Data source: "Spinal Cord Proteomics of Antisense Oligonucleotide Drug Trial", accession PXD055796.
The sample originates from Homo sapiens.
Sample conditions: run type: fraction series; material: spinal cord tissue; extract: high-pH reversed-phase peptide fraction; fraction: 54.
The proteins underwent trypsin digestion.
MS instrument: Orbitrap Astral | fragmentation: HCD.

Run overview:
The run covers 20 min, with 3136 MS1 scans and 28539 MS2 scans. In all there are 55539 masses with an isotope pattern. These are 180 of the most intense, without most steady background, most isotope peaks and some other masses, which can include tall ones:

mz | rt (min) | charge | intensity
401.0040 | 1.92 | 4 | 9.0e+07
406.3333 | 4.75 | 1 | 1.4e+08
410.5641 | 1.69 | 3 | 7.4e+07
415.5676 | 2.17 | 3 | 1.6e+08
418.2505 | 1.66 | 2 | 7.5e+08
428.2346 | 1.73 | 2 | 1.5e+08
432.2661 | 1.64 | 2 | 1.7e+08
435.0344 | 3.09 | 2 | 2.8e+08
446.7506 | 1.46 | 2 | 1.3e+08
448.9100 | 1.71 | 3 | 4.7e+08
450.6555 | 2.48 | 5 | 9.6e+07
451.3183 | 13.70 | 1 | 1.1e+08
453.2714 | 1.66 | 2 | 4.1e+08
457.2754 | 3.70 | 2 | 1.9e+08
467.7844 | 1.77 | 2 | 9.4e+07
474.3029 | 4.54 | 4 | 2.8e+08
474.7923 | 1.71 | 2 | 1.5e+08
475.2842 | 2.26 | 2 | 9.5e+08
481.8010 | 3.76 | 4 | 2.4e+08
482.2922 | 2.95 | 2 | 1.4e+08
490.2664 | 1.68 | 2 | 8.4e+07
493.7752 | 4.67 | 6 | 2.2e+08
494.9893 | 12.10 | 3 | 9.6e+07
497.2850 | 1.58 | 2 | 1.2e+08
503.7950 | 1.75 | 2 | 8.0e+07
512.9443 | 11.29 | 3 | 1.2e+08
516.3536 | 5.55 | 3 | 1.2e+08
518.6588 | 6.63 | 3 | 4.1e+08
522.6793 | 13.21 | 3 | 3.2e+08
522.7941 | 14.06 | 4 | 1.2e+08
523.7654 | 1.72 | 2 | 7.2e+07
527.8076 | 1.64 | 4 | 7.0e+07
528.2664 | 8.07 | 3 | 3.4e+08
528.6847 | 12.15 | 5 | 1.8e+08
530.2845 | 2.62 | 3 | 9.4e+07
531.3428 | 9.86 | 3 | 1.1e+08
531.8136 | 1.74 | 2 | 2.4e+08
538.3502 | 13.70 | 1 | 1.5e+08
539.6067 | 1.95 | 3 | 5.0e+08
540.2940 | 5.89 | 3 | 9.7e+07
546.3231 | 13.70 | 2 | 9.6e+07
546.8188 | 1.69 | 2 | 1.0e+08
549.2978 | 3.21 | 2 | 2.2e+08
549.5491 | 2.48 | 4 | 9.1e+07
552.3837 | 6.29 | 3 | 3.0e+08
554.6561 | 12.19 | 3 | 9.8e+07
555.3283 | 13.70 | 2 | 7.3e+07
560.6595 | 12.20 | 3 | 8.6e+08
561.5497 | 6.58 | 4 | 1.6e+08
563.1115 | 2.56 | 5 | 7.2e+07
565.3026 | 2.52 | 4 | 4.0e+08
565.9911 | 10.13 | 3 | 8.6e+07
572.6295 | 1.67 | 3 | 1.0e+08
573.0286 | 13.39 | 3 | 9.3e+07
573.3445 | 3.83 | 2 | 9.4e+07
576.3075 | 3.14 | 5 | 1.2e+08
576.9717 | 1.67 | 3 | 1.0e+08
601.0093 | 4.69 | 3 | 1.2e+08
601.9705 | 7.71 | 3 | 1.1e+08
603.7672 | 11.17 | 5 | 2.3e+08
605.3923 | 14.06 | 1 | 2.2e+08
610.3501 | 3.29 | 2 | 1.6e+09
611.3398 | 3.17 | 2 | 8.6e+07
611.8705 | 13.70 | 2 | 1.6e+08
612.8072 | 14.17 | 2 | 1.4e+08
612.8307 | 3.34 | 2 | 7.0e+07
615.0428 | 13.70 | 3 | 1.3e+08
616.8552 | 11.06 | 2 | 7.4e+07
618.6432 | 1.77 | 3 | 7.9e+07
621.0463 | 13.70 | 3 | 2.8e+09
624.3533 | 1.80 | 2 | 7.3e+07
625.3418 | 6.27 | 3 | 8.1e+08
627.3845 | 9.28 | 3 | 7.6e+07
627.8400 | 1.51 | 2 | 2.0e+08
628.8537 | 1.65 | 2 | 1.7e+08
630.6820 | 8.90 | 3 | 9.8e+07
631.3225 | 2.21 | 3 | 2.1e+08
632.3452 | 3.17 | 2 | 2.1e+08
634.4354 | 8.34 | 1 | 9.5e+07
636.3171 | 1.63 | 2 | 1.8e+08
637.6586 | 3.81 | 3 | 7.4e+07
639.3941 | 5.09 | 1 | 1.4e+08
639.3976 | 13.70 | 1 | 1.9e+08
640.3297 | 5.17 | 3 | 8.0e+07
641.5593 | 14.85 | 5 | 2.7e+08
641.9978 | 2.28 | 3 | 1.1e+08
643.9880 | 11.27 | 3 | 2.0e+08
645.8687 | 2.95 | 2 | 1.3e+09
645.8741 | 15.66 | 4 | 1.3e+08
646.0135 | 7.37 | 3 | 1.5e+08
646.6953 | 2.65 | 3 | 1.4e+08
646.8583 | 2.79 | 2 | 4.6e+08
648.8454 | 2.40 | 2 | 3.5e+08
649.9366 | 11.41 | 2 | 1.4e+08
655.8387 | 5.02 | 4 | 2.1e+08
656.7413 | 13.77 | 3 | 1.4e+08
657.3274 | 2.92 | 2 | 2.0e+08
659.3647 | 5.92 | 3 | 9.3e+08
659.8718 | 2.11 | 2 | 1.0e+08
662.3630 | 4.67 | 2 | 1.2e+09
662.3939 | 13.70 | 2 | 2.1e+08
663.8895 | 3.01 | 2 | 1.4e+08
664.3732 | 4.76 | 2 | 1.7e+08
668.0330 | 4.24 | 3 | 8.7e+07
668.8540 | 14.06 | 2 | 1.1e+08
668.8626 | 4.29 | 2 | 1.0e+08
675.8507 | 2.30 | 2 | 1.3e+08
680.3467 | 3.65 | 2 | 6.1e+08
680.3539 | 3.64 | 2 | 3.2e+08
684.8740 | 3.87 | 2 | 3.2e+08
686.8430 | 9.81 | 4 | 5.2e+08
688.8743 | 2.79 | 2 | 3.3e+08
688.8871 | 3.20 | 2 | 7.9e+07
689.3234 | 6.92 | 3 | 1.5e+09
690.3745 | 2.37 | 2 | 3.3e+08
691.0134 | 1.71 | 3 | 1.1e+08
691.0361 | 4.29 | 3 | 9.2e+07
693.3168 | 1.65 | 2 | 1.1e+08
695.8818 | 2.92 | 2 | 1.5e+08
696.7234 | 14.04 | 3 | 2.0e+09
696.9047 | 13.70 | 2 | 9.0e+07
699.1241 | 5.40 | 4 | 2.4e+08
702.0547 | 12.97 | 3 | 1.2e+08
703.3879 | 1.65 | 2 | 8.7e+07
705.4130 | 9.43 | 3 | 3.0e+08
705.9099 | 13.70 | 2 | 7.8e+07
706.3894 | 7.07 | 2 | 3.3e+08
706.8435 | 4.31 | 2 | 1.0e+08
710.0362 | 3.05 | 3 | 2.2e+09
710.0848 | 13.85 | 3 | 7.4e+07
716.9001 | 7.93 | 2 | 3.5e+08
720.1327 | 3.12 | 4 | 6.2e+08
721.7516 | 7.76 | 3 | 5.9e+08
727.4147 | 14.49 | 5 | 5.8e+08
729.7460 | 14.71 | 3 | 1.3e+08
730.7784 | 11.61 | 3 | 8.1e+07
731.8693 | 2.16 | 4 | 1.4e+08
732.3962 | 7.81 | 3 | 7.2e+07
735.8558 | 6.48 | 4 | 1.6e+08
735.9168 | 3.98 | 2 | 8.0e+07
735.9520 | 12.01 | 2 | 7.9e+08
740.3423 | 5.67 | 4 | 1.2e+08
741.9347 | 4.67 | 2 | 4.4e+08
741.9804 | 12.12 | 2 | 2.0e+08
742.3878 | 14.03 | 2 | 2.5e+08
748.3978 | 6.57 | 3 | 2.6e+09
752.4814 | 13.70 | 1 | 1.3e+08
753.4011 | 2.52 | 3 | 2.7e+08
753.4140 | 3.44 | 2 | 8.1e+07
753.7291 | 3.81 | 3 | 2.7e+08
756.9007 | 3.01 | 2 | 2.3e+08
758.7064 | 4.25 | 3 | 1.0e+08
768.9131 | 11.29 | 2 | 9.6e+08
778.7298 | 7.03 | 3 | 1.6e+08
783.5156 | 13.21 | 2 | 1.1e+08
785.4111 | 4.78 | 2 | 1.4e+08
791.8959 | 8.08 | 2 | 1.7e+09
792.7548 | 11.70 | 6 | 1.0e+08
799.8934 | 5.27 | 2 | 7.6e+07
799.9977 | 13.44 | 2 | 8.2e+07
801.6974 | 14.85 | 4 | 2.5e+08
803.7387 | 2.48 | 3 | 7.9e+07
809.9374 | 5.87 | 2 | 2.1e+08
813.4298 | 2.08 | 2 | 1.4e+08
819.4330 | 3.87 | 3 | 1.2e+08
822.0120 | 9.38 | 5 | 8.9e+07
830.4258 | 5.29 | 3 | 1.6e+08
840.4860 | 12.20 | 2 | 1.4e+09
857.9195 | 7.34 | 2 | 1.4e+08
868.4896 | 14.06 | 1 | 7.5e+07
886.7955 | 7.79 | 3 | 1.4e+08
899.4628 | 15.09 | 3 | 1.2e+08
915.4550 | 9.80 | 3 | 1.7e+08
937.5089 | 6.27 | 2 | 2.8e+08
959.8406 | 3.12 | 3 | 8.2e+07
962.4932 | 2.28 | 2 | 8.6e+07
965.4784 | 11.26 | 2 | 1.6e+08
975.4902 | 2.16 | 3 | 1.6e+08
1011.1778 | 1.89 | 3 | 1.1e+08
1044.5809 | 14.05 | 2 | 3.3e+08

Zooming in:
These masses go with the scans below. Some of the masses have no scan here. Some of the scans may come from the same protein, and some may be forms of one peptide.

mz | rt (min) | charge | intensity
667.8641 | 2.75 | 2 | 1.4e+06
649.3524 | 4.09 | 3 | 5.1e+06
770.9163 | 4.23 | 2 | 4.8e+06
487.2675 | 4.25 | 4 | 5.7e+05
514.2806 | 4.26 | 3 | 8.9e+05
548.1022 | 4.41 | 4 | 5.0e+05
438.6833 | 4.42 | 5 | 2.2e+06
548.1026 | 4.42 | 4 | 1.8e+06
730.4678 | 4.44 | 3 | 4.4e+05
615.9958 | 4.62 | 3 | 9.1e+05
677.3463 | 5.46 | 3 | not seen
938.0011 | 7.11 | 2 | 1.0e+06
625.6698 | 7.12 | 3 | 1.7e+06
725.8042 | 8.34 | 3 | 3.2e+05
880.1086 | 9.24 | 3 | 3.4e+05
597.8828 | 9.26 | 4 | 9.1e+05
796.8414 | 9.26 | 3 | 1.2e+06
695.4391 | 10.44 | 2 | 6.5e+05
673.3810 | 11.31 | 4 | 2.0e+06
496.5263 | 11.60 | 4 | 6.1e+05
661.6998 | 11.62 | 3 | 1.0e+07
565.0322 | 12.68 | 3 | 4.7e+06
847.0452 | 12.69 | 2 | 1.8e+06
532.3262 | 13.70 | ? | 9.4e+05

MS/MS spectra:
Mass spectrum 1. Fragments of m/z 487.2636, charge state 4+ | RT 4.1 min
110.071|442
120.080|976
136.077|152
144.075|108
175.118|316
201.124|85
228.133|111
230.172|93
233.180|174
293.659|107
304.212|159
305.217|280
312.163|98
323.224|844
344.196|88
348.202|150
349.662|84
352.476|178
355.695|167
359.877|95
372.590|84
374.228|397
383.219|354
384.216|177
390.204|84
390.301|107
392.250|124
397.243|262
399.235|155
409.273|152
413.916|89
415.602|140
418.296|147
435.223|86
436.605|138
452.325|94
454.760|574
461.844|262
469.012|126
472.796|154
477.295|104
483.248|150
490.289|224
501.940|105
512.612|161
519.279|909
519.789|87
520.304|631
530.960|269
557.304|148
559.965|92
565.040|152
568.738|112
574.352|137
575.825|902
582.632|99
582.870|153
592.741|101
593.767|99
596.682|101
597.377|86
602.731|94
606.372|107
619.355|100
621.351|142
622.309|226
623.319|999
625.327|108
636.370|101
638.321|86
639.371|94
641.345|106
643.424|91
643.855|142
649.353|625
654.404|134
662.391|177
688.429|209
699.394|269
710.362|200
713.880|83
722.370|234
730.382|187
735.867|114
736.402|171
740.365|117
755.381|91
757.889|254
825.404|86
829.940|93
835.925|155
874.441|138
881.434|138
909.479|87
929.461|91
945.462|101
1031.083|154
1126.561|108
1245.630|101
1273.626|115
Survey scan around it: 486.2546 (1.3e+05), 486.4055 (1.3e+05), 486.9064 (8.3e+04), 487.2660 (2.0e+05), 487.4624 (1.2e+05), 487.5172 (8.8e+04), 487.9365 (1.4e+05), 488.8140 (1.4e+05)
Ranking:
- [+304.2071]-SQEFLEDADRK[+304.2071] | 90%
Protein: Vascular cell adhesion protein 1 (VCAM1, P19320)
Peaks accounted for: 120.080 = F immonium; 519.279 = y6^2+; 575.825 = y7^2+; 520.304 = b2; 649.353 = b3; 454.760 = y5^2+; 305.217 = cleaved tag; 397.243 = y4^2+; 384.216 = y7^3+; 304.212 = y2^2+; 621.351 = a3; 392.250 = b1; 390.204 = int(EFL); 713.880 = y9^2+

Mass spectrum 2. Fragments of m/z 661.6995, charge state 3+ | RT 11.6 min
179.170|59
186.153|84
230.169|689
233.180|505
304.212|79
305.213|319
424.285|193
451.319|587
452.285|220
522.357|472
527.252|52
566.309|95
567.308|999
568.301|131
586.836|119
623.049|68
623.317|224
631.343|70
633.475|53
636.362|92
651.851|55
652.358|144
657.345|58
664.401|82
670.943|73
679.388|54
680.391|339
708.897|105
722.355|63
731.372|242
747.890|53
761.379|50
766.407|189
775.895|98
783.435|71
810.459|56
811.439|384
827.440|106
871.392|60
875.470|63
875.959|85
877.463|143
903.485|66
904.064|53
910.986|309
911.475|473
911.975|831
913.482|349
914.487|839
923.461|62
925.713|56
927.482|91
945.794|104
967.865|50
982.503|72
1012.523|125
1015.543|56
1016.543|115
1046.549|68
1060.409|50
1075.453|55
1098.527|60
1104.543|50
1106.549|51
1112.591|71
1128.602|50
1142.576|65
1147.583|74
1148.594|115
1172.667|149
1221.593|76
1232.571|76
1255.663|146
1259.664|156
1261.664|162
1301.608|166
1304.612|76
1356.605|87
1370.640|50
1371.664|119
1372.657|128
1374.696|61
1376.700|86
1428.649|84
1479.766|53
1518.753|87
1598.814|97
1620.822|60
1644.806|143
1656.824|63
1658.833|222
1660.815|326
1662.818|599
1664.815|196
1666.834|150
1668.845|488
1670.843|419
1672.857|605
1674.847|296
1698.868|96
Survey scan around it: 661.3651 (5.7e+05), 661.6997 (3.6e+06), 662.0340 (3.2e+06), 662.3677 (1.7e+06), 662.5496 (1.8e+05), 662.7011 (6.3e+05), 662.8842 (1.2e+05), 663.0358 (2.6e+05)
Ranking:
- [+304.2071]-RREYQLSDSAK[+304.2071] + a sodium ion in place of a proton (+21.982 Da) (site open) | 90%
Protein: Guanine nucleotide-binding protein subunit alpha-11 (GNA11, P29992) (or a close relative)
Peaks accounted for: 914.487 = b4-NH3; 451.319 = y1; 522.357 = y2; 811.439 = y5; 913.482 = b4-H2O; 305.213 = cleaved tag; 731.372 = b9^2+; 1259.664 = b7; 1172.667 = b6; 586.836 = b6^2+; 722.355 = b9-H2O^2+; 1374.696 = b8

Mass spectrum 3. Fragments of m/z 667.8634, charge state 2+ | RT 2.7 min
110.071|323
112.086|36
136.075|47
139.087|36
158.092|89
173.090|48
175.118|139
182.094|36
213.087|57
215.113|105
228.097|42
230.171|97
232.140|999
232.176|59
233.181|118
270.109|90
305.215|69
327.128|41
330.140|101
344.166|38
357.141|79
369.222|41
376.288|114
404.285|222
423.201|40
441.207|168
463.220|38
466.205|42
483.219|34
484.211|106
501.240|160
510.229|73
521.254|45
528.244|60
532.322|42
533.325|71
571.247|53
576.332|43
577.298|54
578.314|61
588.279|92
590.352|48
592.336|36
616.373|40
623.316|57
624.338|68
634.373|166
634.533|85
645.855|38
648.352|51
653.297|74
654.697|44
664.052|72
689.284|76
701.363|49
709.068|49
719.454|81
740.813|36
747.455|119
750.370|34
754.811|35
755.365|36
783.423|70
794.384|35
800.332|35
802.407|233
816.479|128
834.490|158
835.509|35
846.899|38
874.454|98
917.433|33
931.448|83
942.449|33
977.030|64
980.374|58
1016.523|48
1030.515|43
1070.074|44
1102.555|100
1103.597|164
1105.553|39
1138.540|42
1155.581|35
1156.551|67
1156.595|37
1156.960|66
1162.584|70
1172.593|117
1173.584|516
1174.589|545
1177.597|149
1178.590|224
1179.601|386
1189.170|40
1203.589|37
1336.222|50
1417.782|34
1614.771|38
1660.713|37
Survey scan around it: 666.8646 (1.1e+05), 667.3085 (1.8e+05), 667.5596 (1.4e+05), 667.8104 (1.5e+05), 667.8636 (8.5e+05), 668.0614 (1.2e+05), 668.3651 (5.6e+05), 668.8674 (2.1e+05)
Ranking:
- [+304.2071]-VETISPGDGR | 99%
Protein: Peptidyl-prolyl cis-trans isomerase FKBP1A (FKBP1A, P62942)
Peaks accounted for: 232.140 = y2; 802.407 = y8; 404.285 = b1; 634.373 = b3; 1103.597 = b8; 501.240 = y5; 834.490 = b5; 175.118 = y1; 816.479 = b5-H2O; 747.455 = b4; 376.288 = a1; 484.211 = y5-NH3; 215.113 = y2-NH3; 330.140 = y3-NH3; 588.279 = y6; 270.109 = int(PGD); 158.092 = y1-NH3; 931.448 = y9; 357.141 = int(SPGD); 533.325 = b2; 305.215 = cleaved tag; 571.247 = y6-NH3; 701.363 = y7; 327.128 = int(PGDG); 112.086 = R-NH3 immonium

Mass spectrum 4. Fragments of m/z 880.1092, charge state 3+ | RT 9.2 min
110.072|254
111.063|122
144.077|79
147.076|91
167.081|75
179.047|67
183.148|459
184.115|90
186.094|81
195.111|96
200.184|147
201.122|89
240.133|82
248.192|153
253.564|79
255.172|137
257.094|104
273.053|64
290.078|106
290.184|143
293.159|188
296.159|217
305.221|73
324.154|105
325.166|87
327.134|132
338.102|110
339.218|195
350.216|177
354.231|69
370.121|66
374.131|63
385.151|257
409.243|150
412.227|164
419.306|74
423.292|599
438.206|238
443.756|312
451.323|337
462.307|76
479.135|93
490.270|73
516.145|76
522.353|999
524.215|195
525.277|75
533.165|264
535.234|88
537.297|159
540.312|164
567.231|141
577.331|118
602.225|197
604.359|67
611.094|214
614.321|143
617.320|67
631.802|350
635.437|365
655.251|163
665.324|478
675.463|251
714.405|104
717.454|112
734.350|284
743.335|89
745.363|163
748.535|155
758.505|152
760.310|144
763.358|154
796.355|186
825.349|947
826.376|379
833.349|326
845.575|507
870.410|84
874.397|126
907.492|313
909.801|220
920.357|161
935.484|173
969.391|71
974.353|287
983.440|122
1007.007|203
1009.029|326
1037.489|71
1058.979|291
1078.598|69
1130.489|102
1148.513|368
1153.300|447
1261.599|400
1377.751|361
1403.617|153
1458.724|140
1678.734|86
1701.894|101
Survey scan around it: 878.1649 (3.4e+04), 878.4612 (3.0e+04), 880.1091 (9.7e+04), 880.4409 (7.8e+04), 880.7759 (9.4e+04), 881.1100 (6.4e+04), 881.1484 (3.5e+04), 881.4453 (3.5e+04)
Ranking:
- [+304.2071]-AC[+57.0215]EC[+57.0215]PPELC[+57.0215]EQDPLIAK[+304.2071] | 99%
Protein: 1-phosphatidylinositol 4,5-bisphosphate phosphodiesterase beta-2 (PLCB2, Q00722)
Peaks accounted for: 522.353 = y2; 825.349 = b4; 423.292 = y5^2+; 845.575 = y5; 665.324 = b3; 1261.599 = b8; 1148.513 = b7; 635.437 = y3; 1377.751 = y9; 451.323 = y1; 907.492 = y13^2+; 533.165 = int(C[+57.0215]EQD); 748.535 = y4; 1403.617 = b9-H2O; 1130.489 = b7-H2O; 1678.734 = b11

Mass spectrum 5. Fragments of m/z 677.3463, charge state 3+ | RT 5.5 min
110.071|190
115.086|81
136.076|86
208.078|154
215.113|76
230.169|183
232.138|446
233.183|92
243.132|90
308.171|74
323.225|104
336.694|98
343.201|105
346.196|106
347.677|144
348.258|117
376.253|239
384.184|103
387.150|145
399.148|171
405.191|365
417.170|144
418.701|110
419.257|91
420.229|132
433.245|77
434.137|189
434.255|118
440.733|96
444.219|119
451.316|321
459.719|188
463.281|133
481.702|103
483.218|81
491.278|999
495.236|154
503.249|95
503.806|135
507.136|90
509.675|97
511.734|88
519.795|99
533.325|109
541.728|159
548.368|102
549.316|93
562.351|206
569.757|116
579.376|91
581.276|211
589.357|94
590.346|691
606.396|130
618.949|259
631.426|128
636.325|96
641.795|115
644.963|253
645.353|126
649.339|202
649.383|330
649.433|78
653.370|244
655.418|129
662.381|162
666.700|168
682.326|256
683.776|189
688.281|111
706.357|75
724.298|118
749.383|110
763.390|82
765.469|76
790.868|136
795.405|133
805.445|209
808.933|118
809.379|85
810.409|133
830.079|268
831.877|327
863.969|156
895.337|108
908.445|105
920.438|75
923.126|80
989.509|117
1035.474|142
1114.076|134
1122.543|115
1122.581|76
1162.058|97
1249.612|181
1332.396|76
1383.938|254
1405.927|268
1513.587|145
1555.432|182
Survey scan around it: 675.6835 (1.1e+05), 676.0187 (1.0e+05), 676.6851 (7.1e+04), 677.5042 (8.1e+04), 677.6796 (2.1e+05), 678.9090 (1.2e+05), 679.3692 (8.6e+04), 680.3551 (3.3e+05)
Ranking:
- [+304.2071]-ATC[+57.0215]GDVDVLITHPDGR | 90%
Protein: DNA polymerase lambda (POLL, Q9UGP5)
Peaks accounted for: 232.138 = y2; 682.326 = y6; 376.253 = b1; 581.276 = y5; 110.071 = H immonium; 795.405 = y7; 444.219 = y4; 348.258 = a1; 1122.543 = b8; 908.445 = b6; 809.379 = b5; 215.113 = y2-NH3; 1122.581 = y10

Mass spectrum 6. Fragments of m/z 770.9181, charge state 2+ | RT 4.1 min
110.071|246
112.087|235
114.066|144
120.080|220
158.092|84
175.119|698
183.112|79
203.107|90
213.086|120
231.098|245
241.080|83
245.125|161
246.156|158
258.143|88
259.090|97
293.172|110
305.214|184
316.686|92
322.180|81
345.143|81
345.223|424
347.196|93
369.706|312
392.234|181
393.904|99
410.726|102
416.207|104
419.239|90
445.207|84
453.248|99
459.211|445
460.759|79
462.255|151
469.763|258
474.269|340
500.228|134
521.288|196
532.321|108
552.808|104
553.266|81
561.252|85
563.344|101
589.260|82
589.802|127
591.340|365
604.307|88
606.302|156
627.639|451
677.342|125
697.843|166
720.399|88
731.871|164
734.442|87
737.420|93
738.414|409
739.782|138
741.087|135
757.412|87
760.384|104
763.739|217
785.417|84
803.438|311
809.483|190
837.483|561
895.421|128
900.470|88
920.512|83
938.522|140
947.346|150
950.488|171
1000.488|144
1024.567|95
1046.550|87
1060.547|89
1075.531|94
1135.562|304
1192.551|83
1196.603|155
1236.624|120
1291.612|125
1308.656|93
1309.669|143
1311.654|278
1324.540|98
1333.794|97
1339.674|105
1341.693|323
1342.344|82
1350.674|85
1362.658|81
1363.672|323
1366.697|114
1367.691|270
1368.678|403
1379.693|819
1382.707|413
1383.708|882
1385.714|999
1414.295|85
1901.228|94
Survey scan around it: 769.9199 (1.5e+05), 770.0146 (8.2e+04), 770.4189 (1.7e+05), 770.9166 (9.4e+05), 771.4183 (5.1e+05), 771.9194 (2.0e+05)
Ranking:
- [+304.2071]-TGQFVTEEVAR | 99%
Protein: Saccharopine dehydrogenase-like oxidoreductase (SCCPDH, Q8NBX0)
Peaks accounted for: 175.119 = y1; 837.483 = b5; 345.223 = y3; 738.414 = b4; 591.340 = b3; 474.269 = y4; 803.438 = y7; 1135.562 = y10; 112.087 = R-NH3 immonium; 120.080 = F immonium; 809.483 = a5; 305.214 = cleaved tag; 950.488 = y8; 246.156 = y2; 1196.603 = b8; 938.522 = b6; 1366.697 = b10; 563.344 = a3; 1060.547 = y9-H2O; 720.399 = b4-H2O; 158.092 = y1-NH3; 785.417 = y7-H2O; 920.512 = b6-H2O

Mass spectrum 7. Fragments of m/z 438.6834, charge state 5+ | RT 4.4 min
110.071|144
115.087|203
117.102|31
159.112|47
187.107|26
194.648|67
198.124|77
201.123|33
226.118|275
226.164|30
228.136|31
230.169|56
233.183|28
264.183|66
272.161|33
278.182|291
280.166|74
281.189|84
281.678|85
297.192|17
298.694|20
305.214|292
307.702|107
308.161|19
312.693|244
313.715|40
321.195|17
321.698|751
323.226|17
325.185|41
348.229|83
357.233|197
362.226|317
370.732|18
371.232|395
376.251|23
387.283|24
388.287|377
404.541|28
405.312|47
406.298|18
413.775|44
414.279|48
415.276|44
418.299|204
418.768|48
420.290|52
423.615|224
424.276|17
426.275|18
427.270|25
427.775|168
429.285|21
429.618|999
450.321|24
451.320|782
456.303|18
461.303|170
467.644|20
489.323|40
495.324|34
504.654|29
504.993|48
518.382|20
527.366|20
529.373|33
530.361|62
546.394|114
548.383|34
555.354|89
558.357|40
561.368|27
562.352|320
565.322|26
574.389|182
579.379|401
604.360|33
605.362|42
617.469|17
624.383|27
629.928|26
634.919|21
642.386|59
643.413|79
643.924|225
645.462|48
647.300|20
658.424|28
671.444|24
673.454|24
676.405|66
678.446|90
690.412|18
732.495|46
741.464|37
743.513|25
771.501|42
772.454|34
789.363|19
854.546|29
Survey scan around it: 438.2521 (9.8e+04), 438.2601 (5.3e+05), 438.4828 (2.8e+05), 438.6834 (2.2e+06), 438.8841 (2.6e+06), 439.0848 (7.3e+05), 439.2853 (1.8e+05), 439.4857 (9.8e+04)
Ranking:
- [+304.2071]-LHSVLK[+304.2071]PQVQK[+304.2071] | 99%
Protein: Synaptojanin-1 (SYNJ1, O43426)
Peaks accounted for: 429.618 = b6^3+; 451.320 = y1; 321.698 = b3^2+; 579.379 = y2; 371.232 = b4^2+; 562.352 = y2-NH3; 362.226 = b4-H2O^2+; 305.214 = cleaved tag; 278.182 = b2^2+; 226.118 = int(PQ); 312.693 = b3-H2O^2+; 643.924 = b6^2+; 418.299 = b1; 427.775 = b5^2+; 110.071 = H immonium; 546.394 = int(LK[+304.2071]); 678.446 = y3; 555.354 = b2; 281.678 = y2-NH3^2+; 198.124 = int(PQ-CO); 530.361 = int(K[+304.2071]P); 642.386 = b3; 504.993 = b8^3+ isotope; 418.768 = b5-H2O^2+; 645.462 = int(VLK[+304.2071]); 159.112 = int(SV-CO); 732.495 = int(SVLK[+304.2071]); 771.501 = int(LK[+304.2071]PQ); 325.185 = int(PQV); 741.464 = b4; 228.136 = int(QV); 226.164 = y1^2+; 854.546 = b5; 504.654 = b8^3+; 658.424 = int(K[+304.2071]PQ); 624.383 = b3-H2O; 561.368 = y2-H2O; 187.107 = int(SV); 634.919 = b6-H2O^2+; 527.366 = a2

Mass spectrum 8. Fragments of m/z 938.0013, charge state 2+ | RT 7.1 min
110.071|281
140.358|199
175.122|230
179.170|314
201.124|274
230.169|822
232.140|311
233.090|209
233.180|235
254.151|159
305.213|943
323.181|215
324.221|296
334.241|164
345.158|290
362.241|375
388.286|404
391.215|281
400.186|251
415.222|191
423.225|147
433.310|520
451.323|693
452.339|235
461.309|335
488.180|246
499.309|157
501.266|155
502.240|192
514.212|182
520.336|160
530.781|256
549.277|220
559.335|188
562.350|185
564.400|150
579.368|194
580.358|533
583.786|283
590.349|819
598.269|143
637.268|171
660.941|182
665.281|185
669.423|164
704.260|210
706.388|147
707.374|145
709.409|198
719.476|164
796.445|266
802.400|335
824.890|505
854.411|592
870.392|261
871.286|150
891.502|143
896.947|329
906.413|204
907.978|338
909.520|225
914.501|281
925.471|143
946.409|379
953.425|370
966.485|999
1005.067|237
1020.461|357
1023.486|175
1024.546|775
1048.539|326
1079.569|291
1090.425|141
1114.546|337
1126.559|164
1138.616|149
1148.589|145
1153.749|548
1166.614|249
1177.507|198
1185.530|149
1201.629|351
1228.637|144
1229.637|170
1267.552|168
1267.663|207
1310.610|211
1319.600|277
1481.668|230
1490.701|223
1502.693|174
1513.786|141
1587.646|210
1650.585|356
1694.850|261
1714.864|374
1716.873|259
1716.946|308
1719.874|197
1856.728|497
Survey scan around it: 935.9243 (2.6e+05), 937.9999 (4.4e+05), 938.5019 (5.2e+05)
Ranking:
- [+304.2071]-GVEGGFDLSEEK[+304.2071] | 99%
Protein: Ubiquitin carboxyl-terminal hydrolase 5 (USP5, P45974)
Peaks accounted for: 966.485 = b7; 305.213 = cleaved tag; 590.349 = b3; 1024.546 = y6; 451.323 = y1; 580.358 = y2; 433.310 = a2; 362.241 = b1; 461.309 = b2; 1079.569 = b8; 796.445 = y4; 1166.614 = b9; 909.520 = y5; 1267.663 = y9-H2O; 709.409 = y3; 562.350 = a3; 1229.637 = y8 isotope; 334.241 = a1; 1138.616 = a9; 1148.589 = b9-H2O; 1228.637 = y8; 891.502 = y5-H2O; 1513.786 = y11

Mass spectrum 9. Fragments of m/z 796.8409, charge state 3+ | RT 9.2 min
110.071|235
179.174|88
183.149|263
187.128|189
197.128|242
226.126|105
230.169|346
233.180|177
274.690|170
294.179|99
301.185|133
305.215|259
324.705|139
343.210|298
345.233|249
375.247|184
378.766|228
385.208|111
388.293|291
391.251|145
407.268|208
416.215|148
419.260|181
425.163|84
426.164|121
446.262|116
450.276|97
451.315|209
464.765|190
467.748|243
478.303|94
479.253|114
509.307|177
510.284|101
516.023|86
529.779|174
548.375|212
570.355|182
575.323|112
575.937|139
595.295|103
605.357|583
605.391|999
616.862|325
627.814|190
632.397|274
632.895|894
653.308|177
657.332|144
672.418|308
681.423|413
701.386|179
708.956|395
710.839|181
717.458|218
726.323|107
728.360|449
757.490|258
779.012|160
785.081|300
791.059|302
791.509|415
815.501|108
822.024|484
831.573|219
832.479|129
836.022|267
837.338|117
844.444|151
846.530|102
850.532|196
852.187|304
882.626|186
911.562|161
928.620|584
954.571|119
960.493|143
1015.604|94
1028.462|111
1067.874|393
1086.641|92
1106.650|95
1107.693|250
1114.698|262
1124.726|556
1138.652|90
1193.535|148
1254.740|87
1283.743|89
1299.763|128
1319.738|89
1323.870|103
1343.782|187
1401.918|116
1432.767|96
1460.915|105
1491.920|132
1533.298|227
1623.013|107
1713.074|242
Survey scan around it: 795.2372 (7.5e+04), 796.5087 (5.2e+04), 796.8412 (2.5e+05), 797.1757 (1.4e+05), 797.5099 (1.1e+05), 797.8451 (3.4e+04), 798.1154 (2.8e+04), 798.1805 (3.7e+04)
Ranking:
- [+304.2071]-NVSNLK[+304.2071]PVPLIGPK[+304.2071] | 99%
Protein: Saccharopine dehydrogenase-like oxidoreductase (SCCPDH, Q8NBX0)
Peaks accounted for: 605.391 = y3; 632.895 = b6^2+; 928.620 = y6; 605.357 = b3; 1124.726 = y8; 681.423 = b7^2+; 672.418 = b7-H2O^2+; 836.022 = b10^2+; 305.215 = cleaved tag; 757.490 = int(NLK[+304.2071]P); 1107.693 = y8-NH3; 831.573 = y5; 548.375 = y2; 451.315 = y1; 419.260 = b1; 701.386 = b4-H2O; 274.690 = y2^2+; 779.012 = y9^2+; 832.479 = b5; 1460.915 = b8; 294.179 = int(PVP); 478.303 = int(PLIGP)

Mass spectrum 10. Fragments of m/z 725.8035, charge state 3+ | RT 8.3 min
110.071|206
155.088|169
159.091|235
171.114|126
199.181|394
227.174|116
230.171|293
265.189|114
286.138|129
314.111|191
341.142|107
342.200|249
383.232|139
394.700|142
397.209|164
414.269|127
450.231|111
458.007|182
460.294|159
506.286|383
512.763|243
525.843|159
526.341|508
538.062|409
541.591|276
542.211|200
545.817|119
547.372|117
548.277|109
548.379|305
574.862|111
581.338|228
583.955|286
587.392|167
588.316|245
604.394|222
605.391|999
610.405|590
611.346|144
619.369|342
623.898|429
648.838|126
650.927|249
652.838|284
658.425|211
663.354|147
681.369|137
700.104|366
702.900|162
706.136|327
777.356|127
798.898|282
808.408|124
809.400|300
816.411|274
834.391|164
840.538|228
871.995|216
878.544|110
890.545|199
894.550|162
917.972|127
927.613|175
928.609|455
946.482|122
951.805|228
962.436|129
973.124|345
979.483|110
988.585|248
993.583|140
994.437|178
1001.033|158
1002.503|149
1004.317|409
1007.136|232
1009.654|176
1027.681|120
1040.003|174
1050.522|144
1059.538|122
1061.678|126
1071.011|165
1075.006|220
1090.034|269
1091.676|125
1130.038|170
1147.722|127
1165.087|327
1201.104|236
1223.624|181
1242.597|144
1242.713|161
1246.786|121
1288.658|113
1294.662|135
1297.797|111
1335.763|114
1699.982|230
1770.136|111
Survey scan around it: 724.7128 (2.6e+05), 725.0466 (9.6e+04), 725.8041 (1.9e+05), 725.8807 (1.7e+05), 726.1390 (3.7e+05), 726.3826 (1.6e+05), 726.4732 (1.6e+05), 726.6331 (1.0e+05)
Compared with scan 9, this peptide measures about 213.11 Da lighter. Recurring here: that scan's y3 and y6. Moved by the same mass, divided by the ion's charge: that scan's b5 to 619.369 (b3 here), b6^2+ to 526.341 (b4^2+ here), b7^2+ to 574.862 (b5^2+ here).
Ranking:
- [+304.2071]-SNLK[+304.2071]PVPLIGPK[+304.2071] | 99%
Protein: Saccharopine dehydrogenase-like oxidoreductase (SCCPDH, Q8NBX0)
Peaks accounted for: 605.391 = y3; 526.341 = b4^2+; 928.609 = y6; 506.286 = b2; 619.369 = b3; 1027.681 = y7; 574.862 = b5^2+

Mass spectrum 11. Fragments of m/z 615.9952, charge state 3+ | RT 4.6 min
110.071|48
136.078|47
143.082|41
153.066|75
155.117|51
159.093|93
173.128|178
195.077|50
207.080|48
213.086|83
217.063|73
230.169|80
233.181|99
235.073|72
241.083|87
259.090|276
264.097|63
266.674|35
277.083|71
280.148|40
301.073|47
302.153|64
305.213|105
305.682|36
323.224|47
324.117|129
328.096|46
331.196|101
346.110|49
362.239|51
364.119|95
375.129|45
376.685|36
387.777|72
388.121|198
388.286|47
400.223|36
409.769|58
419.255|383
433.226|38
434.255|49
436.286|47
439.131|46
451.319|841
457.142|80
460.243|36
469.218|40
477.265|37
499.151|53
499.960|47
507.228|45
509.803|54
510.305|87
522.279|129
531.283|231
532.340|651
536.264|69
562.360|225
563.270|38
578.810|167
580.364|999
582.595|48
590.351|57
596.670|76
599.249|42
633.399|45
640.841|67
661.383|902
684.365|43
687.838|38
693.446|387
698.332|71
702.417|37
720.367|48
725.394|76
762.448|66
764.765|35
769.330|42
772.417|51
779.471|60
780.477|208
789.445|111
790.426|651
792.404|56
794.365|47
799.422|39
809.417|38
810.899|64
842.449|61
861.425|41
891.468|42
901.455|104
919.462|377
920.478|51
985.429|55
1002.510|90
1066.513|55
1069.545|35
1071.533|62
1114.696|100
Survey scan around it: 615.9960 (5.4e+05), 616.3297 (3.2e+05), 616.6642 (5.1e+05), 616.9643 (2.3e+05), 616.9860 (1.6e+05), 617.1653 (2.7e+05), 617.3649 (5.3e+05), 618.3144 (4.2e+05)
Ranking:
- [+304.2071]-NLEEEM[+15.9949]SLEK[+304.2071] | 99%
Protein: Synaptojanin-1 (SYNJ1, O43426)
Peaks accounted for: 580.364 = y2; 661.383 = b3; 451.319 = y1; 790.426 = b4; 532.340 = b2; 693.446 = y3; 419.255 = b1; 919.462 = b5; 259.090 = int(EE); 780.477 = y4; 305.213 = cleaved tag; 901.455 = b5-H2O; 364.119 = int(EM[+15.9949]S); 1002.510 = b6-CH4SO; 241.083 = int(EE-H2O); 217.063 = int(M[+15.9949]S-H2O); 235.073 = int(M[+15.9949]S); 277.083 = int(EM[+15.9949]); 772.417 = b4-H2O; 207.080 = int(M[+15.9949]S-CO); 891.468 = a5

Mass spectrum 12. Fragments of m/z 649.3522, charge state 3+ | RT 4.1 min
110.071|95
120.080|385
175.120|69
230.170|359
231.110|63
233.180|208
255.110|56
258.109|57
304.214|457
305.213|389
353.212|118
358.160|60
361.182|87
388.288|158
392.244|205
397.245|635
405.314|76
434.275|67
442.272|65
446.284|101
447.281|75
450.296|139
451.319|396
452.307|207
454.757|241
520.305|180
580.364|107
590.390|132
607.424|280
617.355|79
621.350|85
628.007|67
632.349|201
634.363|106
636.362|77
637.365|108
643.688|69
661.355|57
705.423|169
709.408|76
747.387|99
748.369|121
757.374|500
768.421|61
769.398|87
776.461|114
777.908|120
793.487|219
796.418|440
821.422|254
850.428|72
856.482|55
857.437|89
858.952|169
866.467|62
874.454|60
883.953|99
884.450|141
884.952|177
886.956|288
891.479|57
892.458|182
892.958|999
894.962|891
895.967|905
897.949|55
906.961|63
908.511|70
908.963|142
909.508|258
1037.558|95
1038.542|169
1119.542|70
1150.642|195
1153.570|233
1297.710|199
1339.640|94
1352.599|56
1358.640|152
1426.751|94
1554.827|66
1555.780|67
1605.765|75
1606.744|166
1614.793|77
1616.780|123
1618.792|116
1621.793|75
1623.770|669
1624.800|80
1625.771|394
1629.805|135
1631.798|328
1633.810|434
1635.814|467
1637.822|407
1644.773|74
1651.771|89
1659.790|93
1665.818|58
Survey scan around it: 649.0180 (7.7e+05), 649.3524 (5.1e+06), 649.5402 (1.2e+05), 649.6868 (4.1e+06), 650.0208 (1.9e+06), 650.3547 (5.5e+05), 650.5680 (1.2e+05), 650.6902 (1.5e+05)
Same neutral mass as scan 1, in a different charge state and at about the same time. Shared peaks include scan 1's b1, b2, y2^2+, y4^2+ and y5^2+.
Ranking:
- [+304.2071]-SQEFLEDADRK[+304.2071] | 99%
Protein: Vascular cell adhesion protein 1 (VCAM1, P19320)
Peaks accounted for: 397.245 = y4^2+; 304.214 = y2^2+; 796.418 = b4; 451.319 = y1; 305.213 = cleaved tag; 120.080 = F immonium; 607.424 = y2; 909.508 = b5; 454.757 = y5^2+; 1153.570 = b7; 793.487 = y4; 392.244 = b1; 1297.710 = y8; 1150.642 = y7; 520.305 = b2; 1038.542 = b6; 705.423 = y3-NH3; 590.390 = y2-NH3; 748.369 = b10^2+; 777.908 = y10^2+; 353.212 = y3-NH3^2+; 776.461 = y4-NH3; 1037.558 = y6; 1426.751 = y9; 1339.640 = b9; 769.398 = y10-NH3^2+; 621.350 = a3; 908.511 = y5; 643.688 = precursor-NH3^3+; 1554.827 = y10; 768.421 = a4; 358.160 = int(LED); 891.479 = b5-H2O

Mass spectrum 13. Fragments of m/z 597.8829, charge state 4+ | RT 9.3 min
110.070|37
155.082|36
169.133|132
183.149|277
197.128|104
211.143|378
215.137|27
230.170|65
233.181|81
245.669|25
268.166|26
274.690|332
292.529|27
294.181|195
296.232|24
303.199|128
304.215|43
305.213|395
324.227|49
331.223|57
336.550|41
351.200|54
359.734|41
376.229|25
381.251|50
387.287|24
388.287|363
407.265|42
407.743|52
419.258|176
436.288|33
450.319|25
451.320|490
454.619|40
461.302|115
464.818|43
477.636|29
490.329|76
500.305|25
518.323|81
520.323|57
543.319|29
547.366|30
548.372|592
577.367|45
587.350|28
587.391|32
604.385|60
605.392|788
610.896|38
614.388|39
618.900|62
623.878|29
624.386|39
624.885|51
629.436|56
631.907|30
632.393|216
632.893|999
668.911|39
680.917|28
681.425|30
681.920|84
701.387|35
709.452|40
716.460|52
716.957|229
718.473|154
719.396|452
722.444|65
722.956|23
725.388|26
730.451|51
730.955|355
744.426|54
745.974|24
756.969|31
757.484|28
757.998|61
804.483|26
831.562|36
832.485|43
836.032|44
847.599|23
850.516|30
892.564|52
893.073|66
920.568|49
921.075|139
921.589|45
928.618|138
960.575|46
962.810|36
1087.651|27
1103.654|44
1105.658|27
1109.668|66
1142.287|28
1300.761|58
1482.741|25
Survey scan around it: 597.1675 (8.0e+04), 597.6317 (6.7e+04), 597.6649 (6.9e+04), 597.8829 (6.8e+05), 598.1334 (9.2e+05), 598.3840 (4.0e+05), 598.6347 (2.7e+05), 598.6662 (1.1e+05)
Same neutral mass as scan 9, at another charge and at about the same time. Recurring here: that scan's b7^2+, b10^2+, y1, y2, y2^2+, y3, y5 and y6.
Ranking:
- [+304.2071]-NVSNLK[+304.2071]PVPLIGPK[+304.2071] | 99%
Protein: Saccharopine dehydrogenase-like oxidoreductase (SCCPDH, Q8NBX0)
Peaks accounted for: 632.893 = b6^2+; 605.392 = y3; 548.372 = y2; 451.320 = y1; 719.396 = b4; 305.213 = cleaved tag; 211.143 = int(PL); 730.955 = b8^2+; 274.690 = y2^2+; 183.149 = int(PL-CO); 294.181 = int(PVP); 419.258 = b1; 718.473 = y4; 921.075 = b12^2+; 928.618 = y6; 169.133 = int(PV-CO); 303.199 = y3^2+; 197.128 = int(PV); 518.323 = b2; 490.329 = a2; 893.073 = b11^2+ isotope; 722.444 = b8-NH3^2+; 892.564 = b11^2+; 624.885 = b6-NH3^2+ isotope; 381.251 = int(PLIG); 324.227 = int(PLI); 577.367 = a3; 836.032 = b10^2+; 464.818 = y6^2+; 832.485 = b5; 407.265 = int(PVPL); 624.386 = b6-NH3^2+; 155.082 = int(GP); 831.562 = y5; 701.387 = b4-H2O; 681.425 = b7^2+; 587.350 = b3-H2O; 757.484 = int(NLK[+304.2071]P); 268.166 = int(IGP); 804.483 = a5

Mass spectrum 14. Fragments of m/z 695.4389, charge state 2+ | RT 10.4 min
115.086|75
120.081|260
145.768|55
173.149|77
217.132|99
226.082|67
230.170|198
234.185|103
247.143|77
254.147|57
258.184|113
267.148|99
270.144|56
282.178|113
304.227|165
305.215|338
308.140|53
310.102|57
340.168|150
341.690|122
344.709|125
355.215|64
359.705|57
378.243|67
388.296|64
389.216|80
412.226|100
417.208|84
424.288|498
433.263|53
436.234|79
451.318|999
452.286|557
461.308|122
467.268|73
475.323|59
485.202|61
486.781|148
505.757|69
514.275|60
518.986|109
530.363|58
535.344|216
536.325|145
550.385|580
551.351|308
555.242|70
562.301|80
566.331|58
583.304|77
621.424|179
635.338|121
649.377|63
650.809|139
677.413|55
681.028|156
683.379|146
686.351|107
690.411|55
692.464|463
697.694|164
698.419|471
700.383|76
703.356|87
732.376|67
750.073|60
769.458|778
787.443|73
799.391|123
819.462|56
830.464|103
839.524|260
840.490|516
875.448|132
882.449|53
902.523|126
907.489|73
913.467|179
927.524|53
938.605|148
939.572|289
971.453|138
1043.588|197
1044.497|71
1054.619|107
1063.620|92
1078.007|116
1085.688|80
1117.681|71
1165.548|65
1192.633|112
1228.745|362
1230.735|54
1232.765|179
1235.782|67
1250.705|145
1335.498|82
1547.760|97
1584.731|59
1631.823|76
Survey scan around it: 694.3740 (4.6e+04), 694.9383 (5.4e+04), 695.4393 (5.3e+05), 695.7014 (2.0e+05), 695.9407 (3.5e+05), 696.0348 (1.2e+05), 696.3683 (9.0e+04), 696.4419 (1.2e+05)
Ranking:
- [+304.2071]-FVFAAVK[+304.2071] | 99%
Protein: Guanine nucleotide-binding protein subunit alpha-11 (GNA11, P29992) (or a close relative)
Peaks accounted for: 451.318 = y1; 769.458 = b4; 550.385 = y2; 452.286 = b1; 840.490 = b5; 424.288 = a1; 698.419 = b3; 692.464 = y4; 305.215 = cleaved tag; 551.351 = b2; 939.572 = b6; 120.081 = F immonium; 839.524 = y5; 621.424 = y3; 938.605 = y6; 389.216 = int(VFAA); 247.143 = int(VF)

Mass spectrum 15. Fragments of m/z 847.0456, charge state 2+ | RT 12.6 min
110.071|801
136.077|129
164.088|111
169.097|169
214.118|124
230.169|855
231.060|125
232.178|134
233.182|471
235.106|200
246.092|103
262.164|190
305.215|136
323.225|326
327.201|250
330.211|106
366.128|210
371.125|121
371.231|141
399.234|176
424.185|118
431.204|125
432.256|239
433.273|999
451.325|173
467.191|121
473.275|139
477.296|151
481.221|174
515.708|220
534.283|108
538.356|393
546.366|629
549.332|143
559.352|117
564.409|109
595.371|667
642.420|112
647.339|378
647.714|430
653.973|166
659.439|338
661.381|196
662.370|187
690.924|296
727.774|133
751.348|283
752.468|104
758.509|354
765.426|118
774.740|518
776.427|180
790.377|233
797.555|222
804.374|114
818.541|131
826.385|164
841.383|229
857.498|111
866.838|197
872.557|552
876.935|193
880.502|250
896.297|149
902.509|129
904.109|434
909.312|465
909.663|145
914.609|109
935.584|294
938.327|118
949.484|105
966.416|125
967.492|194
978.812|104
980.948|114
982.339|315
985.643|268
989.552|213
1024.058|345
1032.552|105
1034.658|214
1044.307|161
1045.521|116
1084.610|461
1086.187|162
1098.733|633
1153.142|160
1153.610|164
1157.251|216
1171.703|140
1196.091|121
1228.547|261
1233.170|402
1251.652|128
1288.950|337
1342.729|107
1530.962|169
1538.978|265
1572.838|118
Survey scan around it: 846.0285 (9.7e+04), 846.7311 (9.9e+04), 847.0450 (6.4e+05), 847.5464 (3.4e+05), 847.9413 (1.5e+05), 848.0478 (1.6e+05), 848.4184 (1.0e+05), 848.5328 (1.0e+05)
Ranking:
- [+304.2071]-QIIVNLLGSK[+304.2071] | 99%
Protein: Synaptojanin-1 (SYNJ1, O43426)
Peaks accounted for: 433.273 = b1; 595.371 = y3; 1098.733 = b7; 546.366 = b2; 872.557 = b5; 538.356 = y2; 758.509 = b4; 659.439 = b3; 935.584 = y6; 985.643 = b6; 1034.658 = y7; 451.325 = y1; 371.231 = int(LLGS); 305.215 = cleaved tag; 642.420 = b3-NH3

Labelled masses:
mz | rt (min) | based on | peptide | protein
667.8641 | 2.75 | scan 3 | [+304.2071]-VETISPGDGR | FKBP1A
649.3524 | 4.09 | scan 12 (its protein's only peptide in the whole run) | [+304.2071]-SQEFLEDADRK[+304.2071] | VCAM1 (rests on one peptide)
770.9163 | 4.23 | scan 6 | [+304.2071]-TGQFVTEEVAR | SCCPDH
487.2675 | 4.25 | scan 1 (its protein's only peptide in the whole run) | [+304.2071]-SQEFLEDADRK[+304.2071] | VCAM1 (rests on one peptide)
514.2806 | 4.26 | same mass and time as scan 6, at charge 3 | [+304.2071]-TGQFVTEEVAR | SCCPDH
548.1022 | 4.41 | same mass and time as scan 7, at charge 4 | [+304.2071]-LHSVLK[+304.2071]PQVQK[+304.2071] | SYNJ1
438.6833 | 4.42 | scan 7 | [+304.2071]-LHSVLK[+304.2071]PQVQK[+304.2071] | SYNJ1
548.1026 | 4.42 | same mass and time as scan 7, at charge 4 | [+304.2071]-LHSVLK[+304.2071]PQVQK[+304.2071] | SYNJ1
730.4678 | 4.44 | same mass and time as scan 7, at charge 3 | [+304.2071]-LHSVLK[+304.2071]PQVQK[+304.2071] | SYNJ1
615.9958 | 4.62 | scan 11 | [+304.2071]-NLEEEM[+15.9949]SLEK[+304.2071] | SYNJ1
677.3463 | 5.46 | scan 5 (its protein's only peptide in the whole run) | [+304.2071]-ATC[+57.0215]GDVDVLITHPDGR | POLL (rests on one peptide)
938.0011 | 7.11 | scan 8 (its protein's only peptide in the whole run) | [+304.2071]-GVEGGFDLSEEK[+304.2071] | USP5 (rests on one peptide)
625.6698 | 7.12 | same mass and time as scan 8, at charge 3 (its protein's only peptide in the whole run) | [+304.2071]-GVEGGFDLSEEK[+304.2071] | USP5 (rests on one peptide)
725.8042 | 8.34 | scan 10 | [+304.2071]-SNLK[+304.2071]PVPLIGPK[+304.2071] | SCCPDH
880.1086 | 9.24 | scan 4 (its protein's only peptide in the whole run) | [+304.2071]-AC[+57.0215]EC[+57.0215]PPELC[+57.0215]EQDPLIAK[+304.2071] | PLCB2 (rests on one peptide)
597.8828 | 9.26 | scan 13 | [+304.2071]-NVSNLK[+304.2071]PVPLIGPK[+304.2071] | SCCPDH
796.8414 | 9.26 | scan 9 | [+304.2071]-NVSNLK[+304.2071]PVPLIGPK[+304.2071] | SCCPDH
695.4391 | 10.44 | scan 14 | [+304.2071]-FVFAAVK[+304.2071] | GNA11 (or a close relative)
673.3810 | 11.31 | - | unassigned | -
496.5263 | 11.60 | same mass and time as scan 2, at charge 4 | [+304.2071]-RREYQLSDSAK[+304.2071] with a sodium ion in place of a proton (+21.982 Da) (unlocalised) | GNA11 (or a close relative)
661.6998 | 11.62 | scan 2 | [+304.2071]-RREYQLSDSAK[+304.2071] and a sodium ion in place of a proton (+21.982 Da), position not fixed by the fragments | GNA11 (or a close relative)
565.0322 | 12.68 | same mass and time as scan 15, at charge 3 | [+304.2071]-QIIVNLLGSK[+304.2071] | SYNJ1
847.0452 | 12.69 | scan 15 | [+304.2071]-QIIVNLLGSK[+304.2071] | SYNJ1
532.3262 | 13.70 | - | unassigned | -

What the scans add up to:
- Scans 2 and 14: 2 peptides of Guanine nucleotide-binding protein subunit alpha-11 (GNA11, P29992). These scans cover residues 148-158 and 339-345 of its 359 residues. Each could also come from a close relative.
- Scans 6, 9, 10 and 13: 3 peptides of Saccharopine dehydrogenase-like oxidoreductase (SCCPDH, Q8NBX0). These scans cover residues 19-29 and 215-228 of its 429 residues.
- Scans 7, 11 and 15: 3 peptides of Synaptojanin-1 (SYNJ1, O43426). These scans cover residues 296-305, 347-357 and 976-985 of its 1573 residues.